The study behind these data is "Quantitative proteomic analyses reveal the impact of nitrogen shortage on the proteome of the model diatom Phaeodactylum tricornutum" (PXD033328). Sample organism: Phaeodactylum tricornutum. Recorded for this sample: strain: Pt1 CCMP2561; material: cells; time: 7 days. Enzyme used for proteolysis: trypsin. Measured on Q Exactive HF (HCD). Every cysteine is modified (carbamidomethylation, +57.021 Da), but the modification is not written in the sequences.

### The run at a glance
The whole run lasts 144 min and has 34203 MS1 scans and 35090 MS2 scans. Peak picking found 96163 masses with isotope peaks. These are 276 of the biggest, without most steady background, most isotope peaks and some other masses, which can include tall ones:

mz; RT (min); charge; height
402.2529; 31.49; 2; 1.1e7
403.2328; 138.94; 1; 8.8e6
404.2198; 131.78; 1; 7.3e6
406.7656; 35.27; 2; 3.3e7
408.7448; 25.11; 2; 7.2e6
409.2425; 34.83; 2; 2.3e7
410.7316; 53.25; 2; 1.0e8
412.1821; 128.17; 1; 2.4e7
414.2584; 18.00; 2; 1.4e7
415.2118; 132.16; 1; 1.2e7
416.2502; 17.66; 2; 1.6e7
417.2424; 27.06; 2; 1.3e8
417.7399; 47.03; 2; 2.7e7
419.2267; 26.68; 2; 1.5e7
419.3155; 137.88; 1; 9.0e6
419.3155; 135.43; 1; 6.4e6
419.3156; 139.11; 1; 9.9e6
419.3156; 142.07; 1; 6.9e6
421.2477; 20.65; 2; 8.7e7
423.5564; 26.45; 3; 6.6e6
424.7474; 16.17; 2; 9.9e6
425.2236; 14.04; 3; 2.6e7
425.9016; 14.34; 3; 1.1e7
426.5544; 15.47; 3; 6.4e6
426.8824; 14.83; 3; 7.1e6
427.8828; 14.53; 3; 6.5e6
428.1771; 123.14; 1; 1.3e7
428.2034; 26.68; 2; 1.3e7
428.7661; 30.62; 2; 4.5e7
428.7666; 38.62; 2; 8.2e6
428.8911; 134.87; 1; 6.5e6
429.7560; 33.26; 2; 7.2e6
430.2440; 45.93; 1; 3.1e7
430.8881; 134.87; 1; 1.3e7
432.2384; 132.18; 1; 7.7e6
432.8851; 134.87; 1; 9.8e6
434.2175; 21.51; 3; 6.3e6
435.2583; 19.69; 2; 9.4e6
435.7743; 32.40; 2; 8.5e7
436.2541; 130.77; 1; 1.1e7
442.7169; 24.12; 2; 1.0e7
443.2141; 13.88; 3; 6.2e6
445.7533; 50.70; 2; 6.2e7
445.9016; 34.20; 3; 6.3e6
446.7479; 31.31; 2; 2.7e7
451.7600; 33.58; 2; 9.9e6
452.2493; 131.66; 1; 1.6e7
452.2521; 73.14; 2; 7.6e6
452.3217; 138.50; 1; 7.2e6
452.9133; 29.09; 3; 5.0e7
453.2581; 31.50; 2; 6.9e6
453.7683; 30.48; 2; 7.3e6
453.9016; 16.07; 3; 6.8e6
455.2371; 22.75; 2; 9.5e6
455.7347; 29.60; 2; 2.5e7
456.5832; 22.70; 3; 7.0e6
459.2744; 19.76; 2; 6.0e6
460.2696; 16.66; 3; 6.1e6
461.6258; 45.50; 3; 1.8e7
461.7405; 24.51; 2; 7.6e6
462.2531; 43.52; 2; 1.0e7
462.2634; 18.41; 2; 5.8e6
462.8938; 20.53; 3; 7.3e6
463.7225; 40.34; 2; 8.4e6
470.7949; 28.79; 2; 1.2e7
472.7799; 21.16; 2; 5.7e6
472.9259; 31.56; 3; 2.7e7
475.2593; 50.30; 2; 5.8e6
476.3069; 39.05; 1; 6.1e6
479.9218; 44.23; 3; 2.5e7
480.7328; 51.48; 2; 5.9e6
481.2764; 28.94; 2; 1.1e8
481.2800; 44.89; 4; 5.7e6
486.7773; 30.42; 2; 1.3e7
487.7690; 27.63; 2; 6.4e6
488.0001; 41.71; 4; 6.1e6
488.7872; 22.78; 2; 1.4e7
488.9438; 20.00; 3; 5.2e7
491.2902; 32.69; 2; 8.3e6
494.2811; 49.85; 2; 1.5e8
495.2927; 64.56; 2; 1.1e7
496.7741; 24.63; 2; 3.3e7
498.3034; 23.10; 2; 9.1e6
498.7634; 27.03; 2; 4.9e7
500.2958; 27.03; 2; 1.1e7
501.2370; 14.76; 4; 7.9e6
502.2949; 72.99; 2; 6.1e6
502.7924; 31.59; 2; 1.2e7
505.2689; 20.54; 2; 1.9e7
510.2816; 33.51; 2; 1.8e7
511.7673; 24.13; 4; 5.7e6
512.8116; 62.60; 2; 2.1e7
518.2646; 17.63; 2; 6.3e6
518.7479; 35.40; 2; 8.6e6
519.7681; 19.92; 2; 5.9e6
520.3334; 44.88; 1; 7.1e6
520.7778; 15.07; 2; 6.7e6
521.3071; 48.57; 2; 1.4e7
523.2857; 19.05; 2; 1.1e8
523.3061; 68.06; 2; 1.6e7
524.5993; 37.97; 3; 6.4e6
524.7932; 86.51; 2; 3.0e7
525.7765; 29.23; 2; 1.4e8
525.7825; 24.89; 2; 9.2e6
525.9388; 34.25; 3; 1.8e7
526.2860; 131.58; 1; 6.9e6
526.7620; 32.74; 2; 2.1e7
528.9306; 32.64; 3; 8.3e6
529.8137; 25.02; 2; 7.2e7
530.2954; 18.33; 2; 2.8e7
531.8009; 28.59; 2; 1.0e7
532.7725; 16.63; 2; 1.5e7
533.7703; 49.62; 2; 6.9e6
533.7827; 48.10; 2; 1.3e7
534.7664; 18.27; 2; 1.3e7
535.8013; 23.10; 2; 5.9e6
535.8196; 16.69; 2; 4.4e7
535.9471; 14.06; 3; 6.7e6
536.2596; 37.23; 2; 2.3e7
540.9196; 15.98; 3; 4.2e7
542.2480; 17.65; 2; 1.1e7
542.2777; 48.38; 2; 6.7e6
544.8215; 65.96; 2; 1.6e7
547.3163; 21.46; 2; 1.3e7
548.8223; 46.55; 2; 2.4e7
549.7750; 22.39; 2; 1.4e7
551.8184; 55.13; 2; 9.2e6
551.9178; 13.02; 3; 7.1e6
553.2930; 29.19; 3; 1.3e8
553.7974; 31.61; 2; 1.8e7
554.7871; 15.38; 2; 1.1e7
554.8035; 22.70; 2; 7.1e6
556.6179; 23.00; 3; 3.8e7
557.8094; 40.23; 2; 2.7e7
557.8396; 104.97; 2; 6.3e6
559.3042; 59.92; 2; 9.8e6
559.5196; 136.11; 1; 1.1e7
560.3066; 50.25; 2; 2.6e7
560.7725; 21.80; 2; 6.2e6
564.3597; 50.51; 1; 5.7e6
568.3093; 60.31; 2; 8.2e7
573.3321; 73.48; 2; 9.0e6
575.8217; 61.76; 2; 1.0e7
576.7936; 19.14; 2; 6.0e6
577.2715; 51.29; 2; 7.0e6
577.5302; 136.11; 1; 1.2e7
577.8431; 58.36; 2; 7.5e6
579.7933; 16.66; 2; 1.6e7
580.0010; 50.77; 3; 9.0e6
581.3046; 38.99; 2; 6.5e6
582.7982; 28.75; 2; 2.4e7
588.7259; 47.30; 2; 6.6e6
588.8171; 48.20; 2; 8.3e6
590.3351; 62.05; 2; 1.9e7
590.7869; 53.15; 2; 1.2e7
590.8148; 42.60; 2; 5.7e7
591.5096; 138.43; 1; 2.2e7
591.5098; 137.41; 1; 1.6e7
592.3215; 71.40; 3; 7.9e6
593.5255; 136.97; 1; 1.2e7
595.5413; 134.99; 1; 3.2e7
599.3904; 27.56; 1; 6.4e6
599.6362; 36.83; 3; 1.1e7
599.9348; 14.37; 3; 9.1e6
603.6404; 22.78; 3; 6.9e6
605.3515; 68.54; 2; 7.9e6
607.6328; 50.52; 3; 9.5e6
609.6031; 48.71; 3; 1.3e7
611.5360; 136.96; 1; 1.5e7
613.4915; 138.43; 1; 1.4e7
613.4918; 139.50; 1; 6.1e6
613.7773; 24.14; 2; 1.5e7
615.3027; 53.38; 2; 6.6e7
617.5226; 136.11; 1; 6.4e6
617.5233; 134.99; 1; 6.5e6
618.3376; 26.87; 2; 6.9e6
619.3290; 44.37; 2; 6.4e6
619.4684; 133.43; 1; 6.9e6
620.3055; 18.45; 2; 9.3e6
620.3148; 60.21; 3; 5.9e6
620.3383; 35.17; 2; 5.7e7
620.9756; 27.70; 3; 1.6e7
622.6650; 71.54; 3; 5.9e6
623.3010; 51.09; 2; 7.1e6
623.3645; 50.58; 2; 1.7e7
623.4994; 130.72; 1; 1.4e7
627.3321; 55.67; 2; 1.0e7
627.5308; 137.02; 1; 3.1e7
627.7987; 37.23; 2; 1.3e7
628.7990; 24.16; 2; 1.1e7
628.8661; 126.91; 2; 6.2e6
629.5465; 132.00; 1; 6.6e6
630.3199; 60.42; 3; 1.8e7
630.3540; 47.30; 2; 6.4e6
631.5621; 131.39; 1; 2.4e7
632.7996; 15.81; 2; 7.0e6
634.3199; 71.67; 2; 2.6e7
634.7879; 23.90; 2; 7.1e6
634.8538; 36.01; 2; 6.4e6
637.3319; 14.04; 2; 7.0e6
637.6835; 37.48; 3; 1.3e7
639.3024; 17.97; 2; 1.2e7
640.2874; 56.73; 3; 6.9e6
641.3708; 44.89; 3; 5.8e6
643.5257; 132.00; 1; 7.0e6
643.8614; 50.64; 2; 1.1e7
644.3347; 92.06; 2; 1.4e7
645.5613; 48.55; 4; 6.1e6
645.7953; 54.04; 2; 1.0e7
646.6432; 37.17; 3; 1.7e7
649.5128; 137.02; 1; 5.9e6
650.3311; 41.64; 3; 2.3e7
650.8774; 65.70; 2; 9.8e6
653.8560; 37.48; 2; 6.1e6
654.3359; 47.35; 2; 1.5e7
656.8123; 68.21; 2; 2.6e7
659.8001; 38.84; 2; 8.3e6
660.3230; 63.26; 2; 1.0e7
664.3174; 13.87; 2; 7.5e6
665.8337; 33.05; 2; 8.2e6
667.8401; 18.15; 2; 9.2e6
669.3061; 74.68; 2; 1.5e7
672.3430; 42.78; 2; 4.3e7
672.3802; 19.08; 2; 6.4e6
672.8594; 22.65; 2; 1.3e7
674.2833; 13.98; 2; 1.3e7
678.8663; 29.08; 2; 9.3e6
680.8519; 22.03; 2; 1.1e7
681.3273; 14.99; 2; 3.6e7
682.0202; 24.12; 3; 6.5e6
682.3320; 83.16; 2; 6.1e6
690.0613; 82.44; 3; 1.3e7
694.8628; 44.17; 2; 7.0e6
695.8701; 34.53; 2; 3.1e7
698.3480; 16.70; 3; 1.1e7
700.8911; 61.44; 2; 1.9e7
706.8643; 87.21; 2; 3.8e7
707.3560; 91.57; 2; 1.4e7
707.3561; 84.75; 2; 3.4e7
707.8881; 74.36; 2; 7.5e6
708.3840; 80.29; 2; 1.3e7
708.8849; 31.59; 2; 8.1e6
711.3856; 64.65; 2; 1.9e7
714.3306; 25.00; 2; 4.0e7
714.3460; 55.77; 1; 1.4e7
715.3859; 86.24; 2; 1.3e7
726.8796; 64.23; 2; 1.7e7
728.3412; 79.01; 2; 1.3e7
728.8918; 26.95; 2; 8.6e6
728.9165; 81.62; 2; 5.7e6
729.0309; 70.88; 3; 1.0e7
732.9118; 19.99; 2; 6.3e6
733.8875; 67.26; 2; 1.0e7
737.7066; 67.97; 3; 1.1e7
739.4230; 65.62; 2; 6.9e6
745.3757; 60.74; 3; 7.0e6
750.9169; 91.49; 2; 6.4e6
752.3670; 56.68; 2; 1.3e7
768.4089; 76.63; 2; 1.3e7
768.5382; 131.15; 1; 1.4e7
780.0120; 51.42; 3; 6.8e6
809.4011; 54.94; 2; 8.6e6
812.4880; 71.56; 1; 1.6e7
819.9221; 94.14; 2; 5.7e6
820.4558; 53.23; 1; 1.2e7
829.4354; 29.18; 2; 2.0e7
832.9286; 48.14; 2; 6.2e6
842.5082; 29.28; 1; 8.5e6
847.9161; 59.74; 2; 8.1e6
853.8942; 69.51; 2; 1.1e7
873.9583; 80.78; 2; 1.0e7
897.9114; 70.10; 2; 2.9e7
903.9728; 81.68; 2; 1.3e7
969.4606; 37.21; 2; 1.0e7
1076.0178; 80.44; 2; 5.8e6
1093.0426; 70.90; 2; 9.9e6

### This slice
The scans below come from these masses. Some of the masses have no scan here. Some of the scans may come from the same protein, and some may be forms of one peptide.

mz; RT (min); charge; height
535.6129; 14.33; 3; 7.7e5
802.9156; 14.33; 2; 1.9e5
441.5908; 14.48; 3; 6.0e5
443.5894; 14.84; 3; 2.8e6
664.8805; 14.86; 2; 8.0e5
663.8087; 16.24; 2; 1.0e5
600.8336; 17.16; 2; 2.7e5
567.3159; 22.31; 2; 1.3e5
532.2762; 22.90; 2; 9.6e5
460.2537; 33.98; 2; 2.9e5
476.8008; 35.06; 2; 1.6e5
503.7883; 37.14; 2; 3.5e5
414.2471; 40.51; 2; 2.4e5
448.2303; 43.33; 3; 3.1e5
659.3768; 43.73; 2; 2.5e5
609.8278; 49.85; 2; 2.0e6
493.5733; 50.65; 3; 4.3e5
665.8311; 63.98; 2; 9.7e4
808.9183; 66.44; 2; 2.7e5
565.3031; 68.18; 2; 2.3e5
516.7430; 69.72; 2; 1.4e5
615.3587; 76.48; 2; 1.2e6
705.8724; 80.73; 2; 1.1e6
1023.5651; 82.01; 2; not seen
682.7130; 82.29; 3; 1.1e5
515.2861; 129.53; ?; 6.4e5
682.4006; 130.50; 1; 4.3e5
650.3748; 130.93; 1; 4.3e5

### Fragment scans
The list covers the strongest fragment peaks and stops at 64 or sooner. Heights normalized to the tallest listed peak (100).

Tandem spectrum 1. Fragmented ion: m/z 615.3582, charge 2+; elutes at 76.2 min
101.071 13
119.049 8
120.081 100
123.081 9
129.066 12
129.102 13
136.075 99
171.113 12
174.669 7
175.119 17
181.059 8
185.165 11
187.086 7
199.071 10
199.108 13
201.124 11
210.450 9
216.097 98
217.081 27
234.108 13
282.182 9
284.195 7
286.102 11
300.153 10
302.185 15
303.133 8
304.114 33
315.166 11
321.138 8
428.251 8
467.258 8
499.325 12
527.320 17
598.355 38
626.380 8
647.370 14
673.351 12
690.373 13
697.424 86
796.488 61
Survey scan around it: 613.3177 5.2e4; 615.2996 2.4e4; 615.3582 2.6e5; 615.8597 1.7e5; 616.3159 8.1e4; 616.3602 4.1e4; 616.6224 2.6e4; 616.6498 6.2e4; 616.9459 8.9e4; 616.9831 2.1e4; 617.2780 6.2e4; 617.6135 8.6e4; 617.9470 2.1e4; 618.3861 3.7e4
Matched peaks: 234.108 y(2) +QS, 321.138 y(3) +S, 315.166 b(3) +KAD, 428.251 b(4) +L, 527.320 b(5) +V, 598.355 b(6) +A, 697.424 b(7) +V, 796.488 b(8) +V, 216.097 y(2)-H2O, 217.081 y(2)-NH3, 303.133 y(3)-H2O, 304.114 y(3)-NH3, 499.325 a(5), 171.113 internal-VA, 201.124 internal-LS, 284.195 internal-LVA, 300.153 internal-ADL, 101.071 imm Q
Rank 1: KADLVAVVLSQS (99%)

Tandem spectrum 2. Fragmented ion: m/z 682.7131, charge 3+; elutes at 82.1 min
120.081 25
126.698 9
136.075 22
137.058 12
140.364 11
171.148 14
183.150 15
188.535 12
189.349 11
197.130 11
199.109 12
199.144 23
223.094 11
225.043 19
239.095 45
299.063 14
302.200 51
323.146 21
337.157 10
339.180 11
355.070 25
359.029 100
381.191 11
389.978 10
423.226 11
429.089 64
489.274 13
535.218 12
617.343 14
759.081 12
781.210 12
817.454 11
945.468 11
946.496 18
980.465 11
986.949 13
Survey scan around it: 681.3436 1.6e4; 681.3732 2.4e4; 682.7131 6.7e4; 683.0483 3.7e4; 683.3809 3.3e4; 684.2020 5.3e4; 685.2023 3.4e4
Matched peaks: 489.274 y(4), 617.343 y(5) +Q, 817.454 y(7) +SL, 946.496 y(8) +E, 199.144 b(2) +VV, 171.148 a(2)
Rank 1: VVAPEPVPTPLESLQSQVR (90%)

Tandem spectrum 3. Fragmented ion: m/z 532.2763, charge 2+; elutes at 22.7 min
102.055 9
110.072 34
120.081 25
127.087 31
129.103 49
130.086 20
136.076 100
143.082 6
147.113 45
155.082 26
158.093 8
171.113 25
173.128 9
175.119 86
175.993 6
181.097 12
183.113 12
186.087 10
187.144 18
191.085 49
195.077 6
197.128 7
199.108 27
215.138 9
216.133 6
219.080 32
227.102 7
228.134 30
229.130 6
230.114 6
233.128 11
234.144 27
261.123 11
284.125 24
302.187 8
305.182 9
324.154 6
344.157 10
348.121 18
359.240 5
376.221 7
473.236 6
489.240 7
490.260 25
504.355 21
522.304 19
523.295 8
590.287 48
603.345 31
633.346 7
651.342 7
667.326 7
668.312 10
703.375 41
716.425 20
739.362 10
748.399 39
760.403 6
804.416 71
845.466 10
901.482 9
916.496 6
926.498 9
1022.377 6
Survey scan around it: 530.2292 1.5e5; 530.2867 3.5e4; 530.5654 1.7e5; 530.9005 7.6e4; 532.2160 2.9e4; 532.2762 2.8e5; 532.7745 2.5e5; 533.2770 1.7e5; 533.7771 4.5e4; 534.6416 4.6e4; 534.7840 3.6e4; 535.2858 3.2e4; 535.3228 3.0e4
Matched peaks: 147.113 y(1) +K, 234.144 y(2) +S, 305.182 y(3) +A, 376.221 y(4) +A, 490.260 y(5) +N, 603.345 y(6) +L, 716.425 y(7) +L, 845.466 y(8) +E, 219.080 b(2) +M(ox)A, 348.121 b(3) +E, 129.103 y(1)-H2O, 130.086 y(1)-NH3, 216.133 y(2)-H2O, 473.236 y(5)-NH3, 155.082 b(2)-CH4SO, 284.125 b(3)-CH4SO, 191.085 a(2), 230.114 internal-AAS, 344.157 internal-NAAS, 102.055 imm E
Rank 1: M(ox)AELLNAASK (99%)

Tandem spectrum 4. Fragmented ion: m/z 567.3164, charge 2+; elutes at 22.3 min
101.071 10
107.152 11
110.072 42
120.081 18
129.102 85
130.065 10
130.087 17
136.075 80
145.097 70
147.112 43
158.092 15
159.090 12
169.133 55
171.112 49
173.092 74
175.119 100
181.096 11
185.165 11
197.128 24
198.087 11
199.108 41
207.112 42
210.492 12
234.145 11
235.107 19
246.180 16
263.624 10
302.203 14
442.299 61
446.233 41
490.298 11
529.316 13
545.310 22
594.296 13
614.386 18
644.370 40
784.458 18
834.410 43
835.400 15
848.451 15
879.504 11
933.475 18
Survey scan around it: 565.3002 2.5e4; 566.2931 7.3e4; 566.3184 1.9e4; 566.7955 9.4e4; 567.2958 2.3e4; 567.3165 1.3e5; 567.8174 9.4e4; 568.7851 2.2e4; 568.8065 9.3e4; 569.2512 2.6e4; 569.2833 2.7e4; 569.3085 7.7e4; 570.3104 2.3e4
Matched peaks: 147.112 y(1) +K, 246.180 y(2) +V, 442.299 y(4) +PV, 614.386 y(6) +TA, 848.451 y(8) +SM(ox), 173.092 b(2) +TA, 129.102 y(1)-H2O, 130.087 y(1)-NH3, 784.458 y(8)-CH4SO, 145.097 a(2)
Rank 1: TAISM(ox)TAPVVK (95%)

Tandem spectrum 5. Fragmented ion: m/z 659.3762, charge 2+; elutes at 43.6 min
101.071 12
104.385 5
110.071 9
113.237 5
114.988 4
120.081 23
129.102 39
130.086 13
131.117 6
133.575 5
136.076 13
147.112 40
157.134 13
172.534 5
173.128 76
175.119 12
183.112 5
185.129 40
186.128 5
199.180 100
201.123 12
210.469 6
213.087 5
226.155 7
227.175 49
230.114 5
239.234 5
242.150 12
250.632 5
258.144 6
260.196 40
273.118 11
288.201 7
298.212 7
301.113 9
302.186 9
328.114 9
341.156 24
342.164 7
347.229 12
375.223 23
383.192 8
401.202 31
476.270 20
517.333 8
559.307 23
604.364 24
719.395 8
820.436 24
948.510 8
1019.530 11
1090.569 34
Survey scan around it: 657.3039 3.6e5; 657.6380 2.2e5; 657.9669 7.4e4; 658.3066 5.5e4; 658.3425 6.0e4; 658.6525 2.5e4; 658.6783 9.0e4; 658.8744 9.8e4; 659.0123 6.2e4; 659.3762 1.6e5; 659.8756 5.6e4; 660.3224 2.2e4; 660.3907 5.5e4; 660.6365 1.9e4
Matched peaks: 147.112 y(1) +K, 260.196 y(2) +L, 347.229 y(3) +S, 517.333 y(5) +GL, 604.364 y(6) +S, 719.395 y(7) +D, 820.436 y(8) +T, 1019.530 y(10) +AQ, 1090.569 y(11) +A, 227.175 b(2) +LI, 298.212 b(3) +A, 129.102 y(1)-H2O, 130.086 y(1)-NH3, 199.180 a(2), 157.134 internal-IA-CO, 173.128 internal-LS-CO, 183.112 internal-LS-H2O, 185.129 internal-IA, 201.123 internal-LS, 230.114 internal-QT, 258.144 internal-SGL, 101.071 imm Q
Rank 1: LIAAQTDSGLSLK at M+1 (99%)

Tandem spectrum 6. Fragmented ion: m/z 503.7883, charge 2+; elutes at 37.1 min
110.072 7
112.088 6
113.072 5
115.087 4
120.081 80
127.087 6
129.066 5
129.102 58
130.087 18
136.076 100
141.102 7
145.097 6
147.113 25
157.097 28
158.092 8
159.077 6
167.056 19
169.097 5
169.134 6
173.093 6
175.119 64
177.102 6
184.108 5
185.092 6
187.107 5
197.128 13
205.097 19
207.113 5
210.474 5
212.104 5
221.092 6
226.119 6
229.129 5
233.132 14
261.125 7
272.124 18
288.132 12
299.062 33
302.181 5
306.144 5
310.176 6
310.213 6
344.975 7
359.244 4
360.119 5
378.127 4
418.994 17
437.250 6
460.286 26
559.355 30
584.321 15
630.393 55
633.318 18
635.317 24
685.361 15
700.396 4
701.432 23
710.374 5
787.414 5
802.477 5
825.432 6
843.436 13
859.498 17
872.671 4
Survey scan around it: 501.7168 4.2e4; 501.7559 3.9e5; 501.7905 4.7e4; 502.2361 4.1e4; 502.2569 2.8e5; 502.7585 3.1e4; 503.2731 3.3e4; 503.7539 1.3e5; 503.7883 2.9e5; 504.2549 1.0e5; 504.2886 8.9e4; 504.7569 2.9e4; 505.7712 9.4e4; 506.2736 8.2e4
Matched peaks: 175.119 y(1) +R, 359.244 y(3) +LA, 460.286 y(4) +T, 559.355 y(5) +V, 630.393 y(6) +A, 701.432 y(7) +A, 802.477 y(8) +T, 859.498 y(9) +G, 205.097 b(2) +FG, 306.144 b(3) +T, 158.092 y(1)-NH3, 229.129 y(2)-NH3, 288.132 b(3)-H2O, 177.102 a(2), 112.088 imm R-NH3, 120.081 imm F
Rank 1: FGTAAVTLAR (99%)

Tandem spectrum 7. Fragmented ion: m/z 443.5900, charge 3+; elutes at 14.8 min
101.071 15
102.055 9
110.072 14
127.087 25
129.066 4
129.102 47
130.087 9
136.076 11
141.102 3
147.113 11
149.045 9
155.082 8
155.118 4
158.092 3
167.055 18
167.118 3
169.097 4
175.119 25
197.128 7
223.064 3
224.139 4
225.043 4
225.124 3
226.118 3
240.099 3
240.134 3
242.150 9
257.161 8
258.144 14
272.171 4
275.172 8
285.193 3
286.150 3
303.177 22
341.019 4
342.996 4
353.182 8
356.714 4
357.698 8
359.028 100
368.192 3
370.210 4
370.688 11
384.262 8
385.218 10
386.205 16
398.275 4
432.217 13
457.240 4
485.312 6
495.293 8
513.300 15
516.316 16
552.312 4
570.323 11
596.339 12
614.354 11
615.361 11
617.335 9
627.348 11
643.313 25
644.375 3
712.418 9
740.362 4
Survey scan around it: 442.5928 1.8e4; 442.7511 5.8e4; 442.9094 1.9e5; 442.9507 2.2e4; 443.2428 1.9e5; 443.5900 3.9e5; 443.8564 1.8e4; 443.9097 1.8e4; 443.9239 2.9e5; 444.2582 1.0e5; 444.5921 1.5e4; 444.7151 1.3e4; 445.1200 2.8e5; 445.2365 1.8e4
Matched peaks: 147.113 y(1) +K, 275.172 y(2) +Q, 516.316 y(4) +LQ, 644.375 y(5) +Q, 384.262 b(4), 513.300 b(5) +E, 614.354 b(6) +T, 129.102 y(1)-H2O, 130.087 y(1)-NH3, 257.161 y(2)-H2O, 258.144 y(2)-NH3, 385.218 y(3)-H2O, 386.205 y(3)-NH3, 627.348 y(5)-NH3, 495.293 b(5)-H2O, 596.339 b(6)-H2O, 485.312 a(5), 370.210 internal-QLQ, 101.071 imm Q, 102.055 imm E
Rank 1: KLAAETAQLQQK (99%)

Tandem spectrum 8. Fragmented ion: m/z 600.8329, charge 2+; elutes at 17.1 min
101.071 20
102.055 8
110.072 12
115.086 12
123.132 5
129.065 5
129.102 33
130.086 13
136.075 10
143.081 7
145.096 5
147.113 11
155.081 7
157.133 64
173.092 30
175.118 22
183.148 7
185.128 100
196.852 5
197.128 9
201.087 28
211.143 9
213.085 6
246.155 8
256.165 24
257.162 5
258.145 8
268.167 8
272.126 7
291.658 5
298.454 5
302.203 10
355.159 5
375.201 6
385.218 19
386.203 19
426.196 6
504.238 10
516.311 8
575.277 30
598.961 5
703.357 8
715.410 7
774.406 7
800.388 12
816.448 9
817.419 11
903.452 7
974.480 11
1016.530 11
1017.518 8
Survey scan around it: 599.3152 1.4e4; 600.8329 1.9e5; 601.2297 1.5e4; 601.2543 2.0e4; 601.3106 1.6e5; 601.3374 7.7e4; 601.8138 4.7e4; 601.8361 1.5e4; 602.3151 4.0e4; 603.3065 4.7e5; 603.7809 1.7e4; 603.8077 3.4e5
Against scan 7, the neutral mass is about 128.10 Da lighter. Recurring here: scan 7's y(1) and y(4). Shifted by that mass: that scan's b(4) to 256.165 (b(3) here).
Matched peaks: 147.113 y(1) +K, 516.311 y(4) +LQQ, 715.410 y(6) +AQ, 816.448 y(7) +T, 1016.530 y(9) +AE, 185.128 b(2) +LA, 256.165 b(3) +A, 129.102 y(1)-H2O, 130.086 y(1)-NH3, 257.162 y(2)-H2O, 258.145 y(2)-NH3, 385.218 y(3)-H2O, 386.203 y(3)-NH3, 157.133 a(2), 272.126 internal-AAE, 101.071 imm Q, 102.055 imm E
Rank 1: LAAETAQLQQK (99%)

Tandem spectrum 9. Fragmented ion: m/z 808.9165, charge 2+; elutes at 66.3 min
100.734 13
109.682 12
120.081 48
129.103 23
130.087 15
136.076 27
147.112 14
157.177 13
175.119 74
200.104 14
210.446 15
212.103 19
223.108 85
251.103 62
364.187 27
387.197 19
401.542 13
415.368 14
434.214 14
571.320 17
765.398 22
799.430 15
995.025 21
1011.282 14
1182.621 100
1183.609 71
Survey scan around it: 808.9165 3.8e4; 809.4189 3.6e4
Matched peaks: 175.119 y(1) +R, 387.197 y(3) +PD, 571.320 y(5) +AL, 799.430 y(7) +DL, 1182.621 y(11), 765.398 y(14)²⁺ +YLA, 251.103 b(2) +SY, 364.187 b(3) +L, 223.108 a(2), 212.103 internal-PN, 136.076 imm Y
Rank 1: SYLAPNTADLALPDR (99%)

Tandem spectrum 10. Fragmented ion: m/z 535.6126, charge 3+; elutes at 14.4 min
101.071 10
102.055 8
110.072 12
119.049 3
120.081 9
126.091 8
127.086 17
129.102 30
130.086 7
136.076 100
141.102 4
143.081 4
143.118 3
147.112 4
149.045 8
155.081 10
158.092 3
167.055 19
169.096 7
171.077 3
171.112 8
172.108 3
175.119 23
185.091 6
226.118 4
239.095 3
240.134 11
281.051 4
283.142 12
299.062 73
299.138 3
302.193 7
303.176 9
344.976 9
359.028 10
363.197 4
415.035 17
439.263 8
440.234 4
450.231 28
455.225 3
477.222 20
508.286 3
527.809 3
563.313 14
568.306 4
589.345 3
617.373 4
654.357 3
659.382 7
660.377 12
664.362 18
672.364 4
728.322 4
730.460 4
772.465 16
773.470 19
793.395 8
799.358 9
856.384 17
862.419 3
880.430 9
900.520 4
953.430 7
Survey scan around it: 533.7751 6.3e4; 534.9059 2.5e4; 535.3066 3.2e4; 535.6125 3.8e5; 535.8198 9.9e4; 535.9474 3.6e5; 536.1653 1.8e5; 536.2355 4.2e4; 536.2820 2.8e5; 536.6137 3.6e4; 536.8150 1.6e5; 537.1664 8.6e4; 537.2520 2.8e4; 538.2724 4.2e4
Matched peaks: 175.119 y(1) +R, 363.197 y(3) +TS, 450.231 y(4) +S, 563.313 y(5) +L, 664.362 y(6) +T, 793.395 y(7) +E, 880.430 y(8) +S, 439.263 b(5), 654.357 b(7) +SQ, 158.092 y(1)-NH3, 862.419 y(8)-H2O, 508.286 b(6)-H2O, 101.071 imm Q, 102.055 imm E
Rank 1: KAPAASQASETLSTSR (99%)

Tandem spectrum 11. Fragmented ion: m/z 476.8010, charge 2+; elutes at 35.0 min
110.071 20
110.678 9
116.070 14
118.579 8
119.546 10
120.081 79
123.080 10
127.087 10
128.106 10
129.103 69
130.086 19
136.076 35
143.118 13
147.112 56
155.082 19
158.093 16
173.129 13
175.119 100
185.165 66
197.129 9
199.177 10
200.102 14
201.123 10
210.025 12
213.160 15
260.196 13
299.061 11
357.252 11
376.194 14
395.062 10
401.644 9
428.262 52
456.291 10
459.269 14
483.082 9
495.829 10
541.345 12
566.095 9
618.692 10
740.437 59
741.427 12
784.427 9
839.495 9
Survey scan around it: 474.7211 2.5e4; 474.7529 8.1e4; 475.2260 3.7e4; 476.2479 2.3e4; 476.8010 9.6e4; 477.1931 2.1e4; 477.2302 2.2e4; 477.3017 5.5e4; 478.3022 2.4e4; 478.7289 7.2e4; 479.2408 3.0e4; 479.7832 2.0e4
Matched peaks: 175.119 y(1) +R, 740.437 y(6), 839.495 y(7) +V, 213.160 b(2) +LV, 158.093 y(1)-NH3, 185.165 a(2)
Rank 1: LVLNPLQR (30%)

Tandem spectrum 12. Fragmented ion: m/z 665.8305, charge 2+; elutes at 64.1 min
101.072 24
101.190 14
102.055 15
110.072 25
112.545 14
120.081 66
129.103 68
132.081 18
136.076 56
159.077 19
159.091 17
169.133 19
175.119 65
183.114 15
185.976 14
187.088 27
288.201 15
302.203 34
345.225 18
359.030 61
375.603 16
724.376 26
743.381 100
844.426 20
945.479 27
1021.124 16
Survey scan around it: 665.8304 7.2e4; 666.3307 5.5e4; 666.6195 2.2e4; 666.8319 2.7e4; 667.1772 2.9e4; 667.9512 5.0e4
Matched peaks: 175.119 y(1) +R, 345.225 y(3) +VA, 743.381 y(6) +PWD, 844.426 y(7) +T, 945.479 y(8) +T, 101.072 imm Q, 159.091 imm W
Rank 1: AWQTTPWDVAR (99%)

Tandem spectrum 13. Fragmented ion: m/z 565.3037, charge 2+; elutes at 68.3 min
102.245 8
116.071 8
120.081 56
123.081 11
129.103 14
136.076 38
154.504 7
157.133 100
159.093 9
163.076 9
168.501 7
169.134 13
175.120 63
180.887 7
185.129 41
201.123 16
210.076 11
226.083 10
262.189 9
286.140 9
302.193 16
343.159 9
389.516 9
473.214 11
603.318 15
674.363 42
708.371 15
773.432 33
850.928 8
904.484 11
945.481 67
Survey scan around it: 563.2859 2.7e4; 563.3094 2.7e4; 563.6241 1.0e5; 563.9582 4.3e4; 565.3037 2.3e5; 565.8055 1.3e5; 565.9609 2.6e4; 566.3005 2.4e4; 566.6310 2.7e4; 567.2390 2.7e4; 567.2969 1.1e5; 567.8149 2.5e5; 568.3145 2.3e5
Matched peaks: 175.120 y(1) +R, 674.363 y(5), 773.432 y(6) +V, 945.481 y(8) +GD, 185.129 b(2) +AL, 473.214 y(3)-NH3, 157.133 a(2), 286.140 internal-LGD, 159.093 imm W
Rank 1: ALGDVALWER (99%)

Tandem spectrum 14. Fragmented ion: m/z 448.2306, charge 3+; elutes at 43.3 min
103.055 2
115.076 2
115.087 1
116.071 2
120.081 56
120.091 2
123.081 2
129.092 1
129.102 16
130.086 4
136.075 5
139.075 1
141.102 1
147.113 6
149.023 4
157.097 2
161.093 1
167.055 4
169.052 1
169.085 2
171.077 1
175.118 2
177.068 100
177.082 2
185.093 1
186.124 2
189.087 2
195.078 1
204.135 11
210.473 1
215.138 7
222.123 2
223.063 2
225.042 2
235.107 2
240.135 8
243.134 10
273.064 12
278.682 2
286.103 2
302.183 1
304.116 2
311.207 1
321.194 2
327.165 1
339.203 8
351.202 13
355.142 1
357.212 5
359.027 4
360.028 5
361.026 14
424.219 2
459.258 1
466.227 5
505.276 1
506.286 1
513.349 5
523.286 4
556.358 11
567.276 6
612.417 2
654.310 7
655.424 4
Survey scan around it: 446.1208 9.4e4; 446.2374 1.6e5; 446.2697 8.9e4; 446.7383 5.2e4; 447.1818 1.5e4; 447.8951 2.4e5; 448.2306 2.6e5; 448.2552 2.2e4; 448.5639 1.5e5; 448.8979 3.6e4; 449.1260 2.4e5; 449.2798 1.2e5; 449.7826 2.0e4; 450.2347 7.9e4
Matched peaks: 147.113 y(1) +K, 204.135 y(2) +G, 351.202 y(3) +F, 466.227 y(4) +D, 567.276 y(5) +T, 654.310 y(6) +S, 357.212 b(3) +EKV, 129.102 y(1)-H2O, 130.086 y(1)-NH3, 186.124 y(2)-H2O, 240.135 b(2)-H2O, 339.203 b(3)-H2O, 523.286 b(5)-H2O, 286.103 internal-STD-H2O, 304.116 internal-STD, 120.081 imm F
Rank 1: EKVPSFSTDFGK at M+1 (99%)

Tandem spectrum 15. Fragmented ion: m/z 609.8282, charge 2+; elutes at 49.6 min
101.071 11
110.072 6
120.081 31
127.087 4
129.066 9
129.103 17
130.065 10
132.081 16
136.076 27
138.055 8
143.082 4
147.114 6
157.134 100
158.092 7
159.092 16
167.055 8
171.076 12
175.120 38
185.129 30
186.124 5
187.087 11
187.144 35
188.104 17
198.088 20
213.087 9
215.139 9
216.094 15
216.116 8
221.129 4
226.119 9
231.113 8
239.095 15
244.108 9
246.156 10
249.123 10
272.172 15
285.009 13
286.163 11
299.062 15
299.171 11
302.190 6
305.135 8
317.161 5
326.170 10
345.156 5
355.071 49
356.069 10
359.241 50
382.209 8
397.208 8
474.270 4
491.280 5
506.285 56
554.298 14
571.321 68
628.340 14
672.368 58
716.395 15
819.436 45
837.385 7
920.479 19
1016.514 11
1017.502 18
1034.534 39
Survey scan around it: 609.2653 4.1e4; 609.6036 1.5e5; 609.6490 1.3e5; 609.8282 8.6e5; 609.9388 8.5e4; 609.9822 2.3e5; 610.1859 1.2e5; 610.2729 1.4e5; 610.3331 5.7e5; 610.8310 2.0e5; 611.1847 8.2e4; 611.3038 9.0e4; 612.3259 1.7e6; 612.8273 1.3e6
Matched peaks: 175.120 y(1) +R, 246.156 y(2) +A, 359.241 y(3) +I, 474.270 y(4) +D, 571.321 y(5) +P, 286.163 y(5)²⁺, 672.368 y(6) +T, 819.436 y(7) +F, 920.479 y(8) +T, 1034.534 y(9) +N, 185.129 b(2) +AI, 299.171 b(3) +N, 158.092 y(1)-NH3, 554.298 y(5)-NH3, 1016.514 y(9)-H2O, 1017.502 y(9)-NH3, 382.209 b(4)-H2O, 157.134 a(2), 213.087 internal-PD, 221.129 internal-TF-CO, 231.113 internal-TF-H2O, 249.123 internal-TF, 326.170 internal-PDI, 397.208 internal-PDIA, 120.081 imm F
Rank 1: AINTFTPDIAR (99%)

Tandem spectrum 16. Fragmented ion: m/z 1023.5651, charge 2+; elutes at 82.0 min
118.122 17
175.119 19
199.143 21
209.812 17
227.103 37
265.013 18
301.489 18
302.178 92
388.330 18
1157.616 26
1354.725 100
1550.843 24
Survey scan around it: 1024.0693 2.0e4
Matched peaks: 175.119 y(1) +R, 1354.725 y(12), 1550.843 y(14) +PV, 199.143 b(2) +VV, 227.103 internal-PE
Rank 1: VVAPEPVPTPLESLQSQVR (60%)

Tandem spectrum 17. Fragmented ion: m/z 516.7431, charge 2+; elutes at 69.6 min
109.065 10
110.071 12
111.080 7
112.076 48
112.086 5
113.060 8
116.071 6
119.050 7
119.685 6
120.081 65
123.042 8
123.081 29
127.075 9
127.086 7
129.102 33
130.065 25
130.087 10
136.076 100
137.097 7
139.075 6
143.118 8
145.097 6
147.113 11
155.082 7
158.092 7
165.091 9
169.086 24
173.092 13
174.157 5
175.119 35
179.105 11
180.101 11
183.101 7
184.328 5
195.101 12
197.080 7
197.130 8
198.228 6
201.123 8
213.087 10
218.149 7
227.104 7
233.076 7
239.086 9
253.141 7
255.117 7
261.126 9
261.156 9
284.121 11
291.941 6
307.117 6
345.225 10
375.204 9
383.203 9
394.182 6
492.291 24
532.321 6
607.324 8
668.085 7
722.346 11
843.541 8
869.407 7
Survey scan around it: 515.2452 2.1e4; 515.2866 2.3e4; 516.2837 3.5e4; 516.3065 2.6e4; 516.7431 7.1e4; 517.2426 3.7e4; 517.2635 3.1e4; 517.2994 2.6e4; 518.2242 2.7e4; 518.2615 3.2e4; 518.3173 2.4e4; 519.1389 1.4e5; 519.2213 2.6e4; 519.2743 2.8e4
Matched peaks: 175.119 y(1) +R, 345.225 y(3) +LG, 492.291 y(4) +F, 607.324 y(5) +D, 722.346 y(6) +D, 869.407 y(7) +F, 158.092 y(1)-NH3, 112.086 imm R-NH3, 120.081 imm F, 136.076 imm Y
Rank 1: YFDDFLGR (99%)

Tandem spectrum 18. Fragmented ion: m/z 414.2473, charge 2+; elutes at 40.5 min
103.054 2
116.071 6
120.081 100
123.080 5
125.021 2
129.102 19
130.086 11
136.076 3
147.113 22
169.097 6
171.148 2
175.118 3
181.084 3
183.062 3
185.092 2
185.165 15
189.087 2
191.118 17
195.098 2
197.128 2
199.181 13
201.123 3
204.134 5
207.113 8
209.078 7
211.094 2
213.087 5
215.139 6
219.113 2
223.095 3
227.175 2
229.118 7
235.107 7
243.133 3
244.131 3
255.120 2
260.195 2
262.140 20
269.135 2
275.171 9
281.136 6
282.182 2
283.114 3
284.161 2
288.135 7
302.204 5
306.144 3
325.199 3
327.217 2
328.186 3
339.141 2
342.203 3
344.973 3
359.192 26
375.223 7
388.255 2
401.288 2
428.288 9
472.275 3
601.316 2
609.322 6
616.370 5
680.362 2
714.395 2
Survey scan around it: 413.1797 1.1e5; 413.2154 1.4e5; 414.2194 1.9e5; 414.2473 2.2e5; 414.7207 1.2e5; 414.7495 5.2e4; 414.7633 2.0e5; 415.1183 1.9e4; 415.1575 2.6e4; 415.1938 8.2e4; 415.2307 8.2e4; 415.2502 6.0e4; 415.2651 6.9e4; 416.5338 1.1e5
Matched peaks: 147.113 y(1) +K, 262.140 y(2) +D, 359.192 y(3) +P, 472.275 y(4) +L, 601.316 y(5) +E, 714.395 y(6) +L, 227.175 b(2) +LL, 129.102 y(1)-H2O, 130.086 y(1)-NH3, 244.131 y(2)-H2O, 199.181 a(2)
Rank 1: LLELPDK (99%)
Looks chimeric with: IVDLIAGK [z=2] - 204.134 y(2), 275.171 y(3), 328.186 b(3), 388.255 y(4), 616.370 y(6)

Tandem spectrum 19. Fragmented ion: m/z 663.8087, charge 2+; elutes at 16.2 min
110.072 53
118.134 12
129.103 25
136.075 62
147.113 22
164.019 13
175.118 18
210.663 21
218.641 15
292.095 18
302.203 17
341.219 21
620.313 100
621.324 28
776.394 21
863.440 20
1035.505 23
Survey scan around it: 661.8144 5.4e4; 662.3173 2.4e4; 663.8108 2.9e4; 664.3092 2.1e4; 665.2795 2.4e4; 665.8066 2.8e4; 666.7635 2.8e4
Matched peaks: 175.118 y(1) +R, 620.313 y(5), 776.394 y(7) +GV, 863.440 y(8) +S, 1035.505 y(10) +AT, 292.095 b(3) +SGM(ox), 136.075 imm Y
Rank 1: SGM(ox)ATSGVPANYR (90%)

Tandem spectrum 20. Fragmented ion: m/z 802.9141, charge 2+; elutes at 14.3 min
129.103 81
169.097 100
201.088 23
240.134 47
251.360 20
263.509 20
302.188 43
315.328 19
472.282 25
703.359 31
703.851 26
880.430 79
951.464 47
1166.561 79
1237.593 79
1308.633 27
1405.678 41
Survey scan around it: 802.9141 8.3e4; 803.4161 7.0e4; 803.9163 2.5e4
Matched peaks: 880.430 y(8), 951.464 y(9) +A, 1166.561 y(11) +SQ, 1237.593 y(12) +A, 1308.633 y(13) +A, 1405.678 y(14) +P, 169.097 internal-AP, 240.134 internal-APA
Rank 1: KAPAASQASETLSTSR (90%)

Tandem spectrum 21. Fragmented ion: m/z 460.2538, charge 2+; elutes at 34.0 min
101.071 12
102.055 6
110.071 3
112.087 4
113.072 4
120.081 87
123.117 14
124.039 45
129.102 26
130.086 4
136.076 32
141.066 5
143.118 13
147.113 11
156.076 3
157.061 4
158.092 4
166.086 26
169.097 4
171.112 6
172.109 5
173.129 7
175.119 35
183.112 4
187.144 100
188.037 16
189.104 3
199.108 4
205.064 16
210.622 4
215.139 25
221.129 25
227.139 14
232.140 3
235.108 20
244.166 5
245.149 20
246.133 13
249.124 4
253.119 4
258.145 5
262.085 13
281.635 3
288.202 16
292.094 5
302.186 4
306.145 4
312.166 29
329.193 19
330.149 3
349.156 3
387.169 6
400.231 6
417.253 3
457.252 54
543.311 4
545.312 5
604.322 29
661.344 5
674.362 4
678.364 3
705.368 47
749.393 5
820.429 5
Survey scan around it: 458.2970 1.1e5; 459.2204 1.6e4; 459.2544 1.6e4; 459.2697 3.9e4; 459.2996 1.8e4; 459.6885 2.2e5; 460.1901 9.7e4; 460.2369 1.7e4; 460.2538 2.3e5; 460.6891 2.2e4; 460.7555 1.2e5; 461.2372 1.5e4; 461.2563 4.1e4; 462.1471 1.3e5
Matched peaks: 175.119 y(1) +R, 232.140 y(2) +G, 329.193 y(3) +P, 400.231 y(4) +A, 457.252 y(5) +G, 604.322 y(6) +F, 705.368 y(7) +T, 215.139 b(2) +TL, 158.092 y(1)-NH3, 312.166 y(3)-NH3, 187.144 a(2), 169.097 internal-AP, 221.129 internal-TF-CO, 249.124 internal-TF, 306.145 internal-TFG, 112.087 imm R-NH3, 120.081 imm F
Rank 1: TLTFGAPGR (99%)

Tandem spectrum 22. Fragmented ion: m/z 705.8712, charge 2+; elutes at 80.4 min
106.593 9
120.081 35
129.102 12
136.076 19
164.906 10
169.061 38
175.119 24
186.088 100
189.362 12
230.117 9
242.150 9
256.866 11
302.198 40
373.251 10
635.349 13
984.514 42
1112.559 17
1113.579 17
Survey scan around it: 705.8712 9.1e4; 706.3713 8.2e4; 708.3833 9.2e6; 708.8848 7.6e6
Matched peaks: 175.119 y(1) +R, 373.251 y(3) +VV, 635.349 y(5) +FD, 984.514 y(8) +SYV, 1112.559 y(9) +Q, 186.088 b(2) +GQ, 169.061 b(2)-NH3, 242.150 internal-QI, 120.081 imm F, 136.076 imm Y
Rank 1: GQIQSYVFDVVR (99%)

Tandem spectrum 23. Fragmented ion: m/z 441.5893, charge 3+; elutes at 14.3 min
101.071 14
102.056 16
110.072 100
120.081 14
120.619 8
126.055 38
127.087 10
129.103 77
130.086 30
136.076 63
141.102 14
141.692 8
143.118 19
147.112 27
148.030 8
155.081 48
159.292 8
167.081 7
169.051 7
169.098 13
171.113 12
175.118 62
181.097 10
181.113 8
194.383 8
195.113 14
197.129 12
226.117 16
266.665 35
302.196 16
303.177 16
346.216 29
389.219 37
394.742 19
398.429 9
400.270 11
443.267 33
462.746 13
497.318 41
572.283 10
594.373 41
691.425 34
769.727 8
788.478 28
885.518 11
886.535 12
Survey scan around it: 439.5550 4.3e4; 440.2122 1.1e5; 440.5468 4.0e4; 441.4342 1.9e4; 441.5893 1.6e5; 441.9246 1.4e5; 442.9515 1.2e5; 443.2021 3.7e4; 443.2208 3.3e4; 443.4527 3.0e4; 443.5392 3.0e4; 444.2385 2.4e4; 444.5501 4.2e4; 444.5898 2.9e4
Matched peaks: 175.118 y(1) +R, 400.270 y(3) +PK, 497.318 y(4) +P, 594.373 y(5) +P, 691.425 y(6) +P, 346.216 y(6)²⁺, 788.478 y(7) +P, 394.742 y(7)²⁺, 885.518 y(8) +P, 443.267 y(8)²⁺, 155.081 b(2)-H2O, 226.117 b(3)-H2O, 389.219 internal-PPPP
Rank 1: ATAPPPPPPPPKR (99%)

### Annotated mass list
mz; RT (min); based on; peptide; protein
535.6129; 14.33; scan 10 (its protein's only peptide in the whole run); KAPAASQASETLSTSR; Man1/Src1 C-terminal domain-containing protein (A0A8J9X693) (rests on one peptide)
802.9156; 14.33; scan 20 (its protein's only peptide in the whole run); KAPAASQASETLSTSR; Man1/Src1 C-terminal domain-containing protein (A0A8J9X693) (rests on one peptide)
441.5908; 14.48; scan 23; ATAPPPPPPPPKR; SAP domain-containing protein (B7FQE7)
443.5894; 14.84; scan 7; KLAAETAQLQQK; SAP domain-containing protein (B7FQE7)
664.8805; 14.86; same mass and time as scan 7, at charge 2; KLAAETAQLQQK; SAP domain-containing protein (B7FQE7)
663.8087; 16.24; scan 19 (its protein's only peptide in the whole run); SGM(ox)ATSGVPANYR; Uncharacterized protein (B7G4E3) (rests on one peptide)
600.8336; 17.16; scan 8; LAAETAQLQQK; SAP domain-containing protein (B7FQE7)
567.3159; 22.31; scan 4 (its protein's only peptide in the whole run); TAISM(ox)TAPVVK; SOUL heme-binding protein (B7FZG9) (rests on one peptide)
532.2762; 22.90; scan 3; M(ox)AELLNAASK; Transketolase-like pyrimidine-binding domain-containing protein (A0A8J9SH34)
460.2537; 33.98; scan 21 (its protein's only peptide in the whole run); TLTFGAPGR; Uncharacterized protein (B7G0P6) (rests on one peptide)
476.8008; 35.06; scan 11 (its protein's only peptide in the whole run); LVLNPLQR (only a guess); Guanylate cyclase domain-containing protein (B5Y4W3), if the peptide is right (rests on one peptide)
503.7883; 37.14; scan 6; FGTAAVTLAR; SAP domain-containing protein (B7FQE7)
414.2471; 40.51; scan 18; LLELPDK; SAP domain-containing protein (B7FQE7)
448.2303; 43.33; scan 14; EKVPSFSTDFGK at M+1; SAP domain-containing protein (B7FQE7)
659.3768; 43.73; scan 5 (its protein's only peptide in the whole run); LIAAQTDSGLSLK at M+1; Uncharacterized protein (B7G0P6) (rests on one peptide)
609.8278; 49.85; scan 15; AINTFTPDIAR; Transketolase-like pyrimidine-binding domain-containing protein (A0A8J9SH34)
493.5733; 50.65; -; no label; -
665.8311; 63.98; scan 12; AWQTTPWDVAR; Probable threonine--tRNA ligase, cytoplasmic (B5Y4R6)
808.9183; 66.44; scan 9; SYLAPNTADLALPDR; SAP domain-containing protein (B7FQE7)
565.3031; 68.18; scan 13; ALGDVALWER; Probable threonine--tRNA ligase, cytoplasmic (B5Y4R6)
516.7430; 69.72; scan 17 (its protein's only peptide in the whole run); YFDDFLGR; Transcriptional adapter (B7FQS3) (rests on one peptide)
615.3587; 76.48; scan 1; KADLVAVVLSQS; SAP domain-containing protein (B7FQE7)
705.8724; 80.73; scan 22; GQIQSYVFDVVR; Band 7 domain-containing protein (A0A8J9XDT1)
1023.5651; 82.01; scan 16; VVAPEPVPTPLESLQSQVR (uncertain); SAP domain-containing protein (B7FQE7), if the peptide is right
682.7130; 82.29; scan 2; VVAPEPVPTPLESLQSQVR; SAP domain-containing protein (B7FQE7)
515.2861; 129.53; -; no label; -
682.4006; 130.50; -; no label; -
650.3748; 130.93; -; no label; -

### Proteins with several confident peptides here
- Scans 1, 2, 6, 7, 8, 9, 14, 18 and 23: 9 peptides of SAP domain-containing protein (PHATRDRAFT_43037, B7FQE7). These scans cover residues 138-152, 229-241, 371-377, 403-412, 472-490, 644-655, 841-852 and 1111-1122 of its 1122 residues. Scan 16 may belong here too.
- Scans 3 and 15: 2 peptides of Transketolase-like pyrimidine-binding domain-containing protein (PTTT1_LOCUS10508, A0A8J9SH34). These scans cover residues 206-215 and 230-240 of its 753 residues.
- Scans 5 and 21: 2 peptides of Uncharacterized protein (PHATRDRAFT_46281, B7G0P6). These scans cover residues 659-667 and 692-704 of its 942 residues.
- Scans 12 and 13: 2 peptides of Probable threonine--tRNA ligase, cytoplasmic (PHATR_18524, B5Y4R6). These scans cover residues 140-150 and 551-560 of its 766 residues.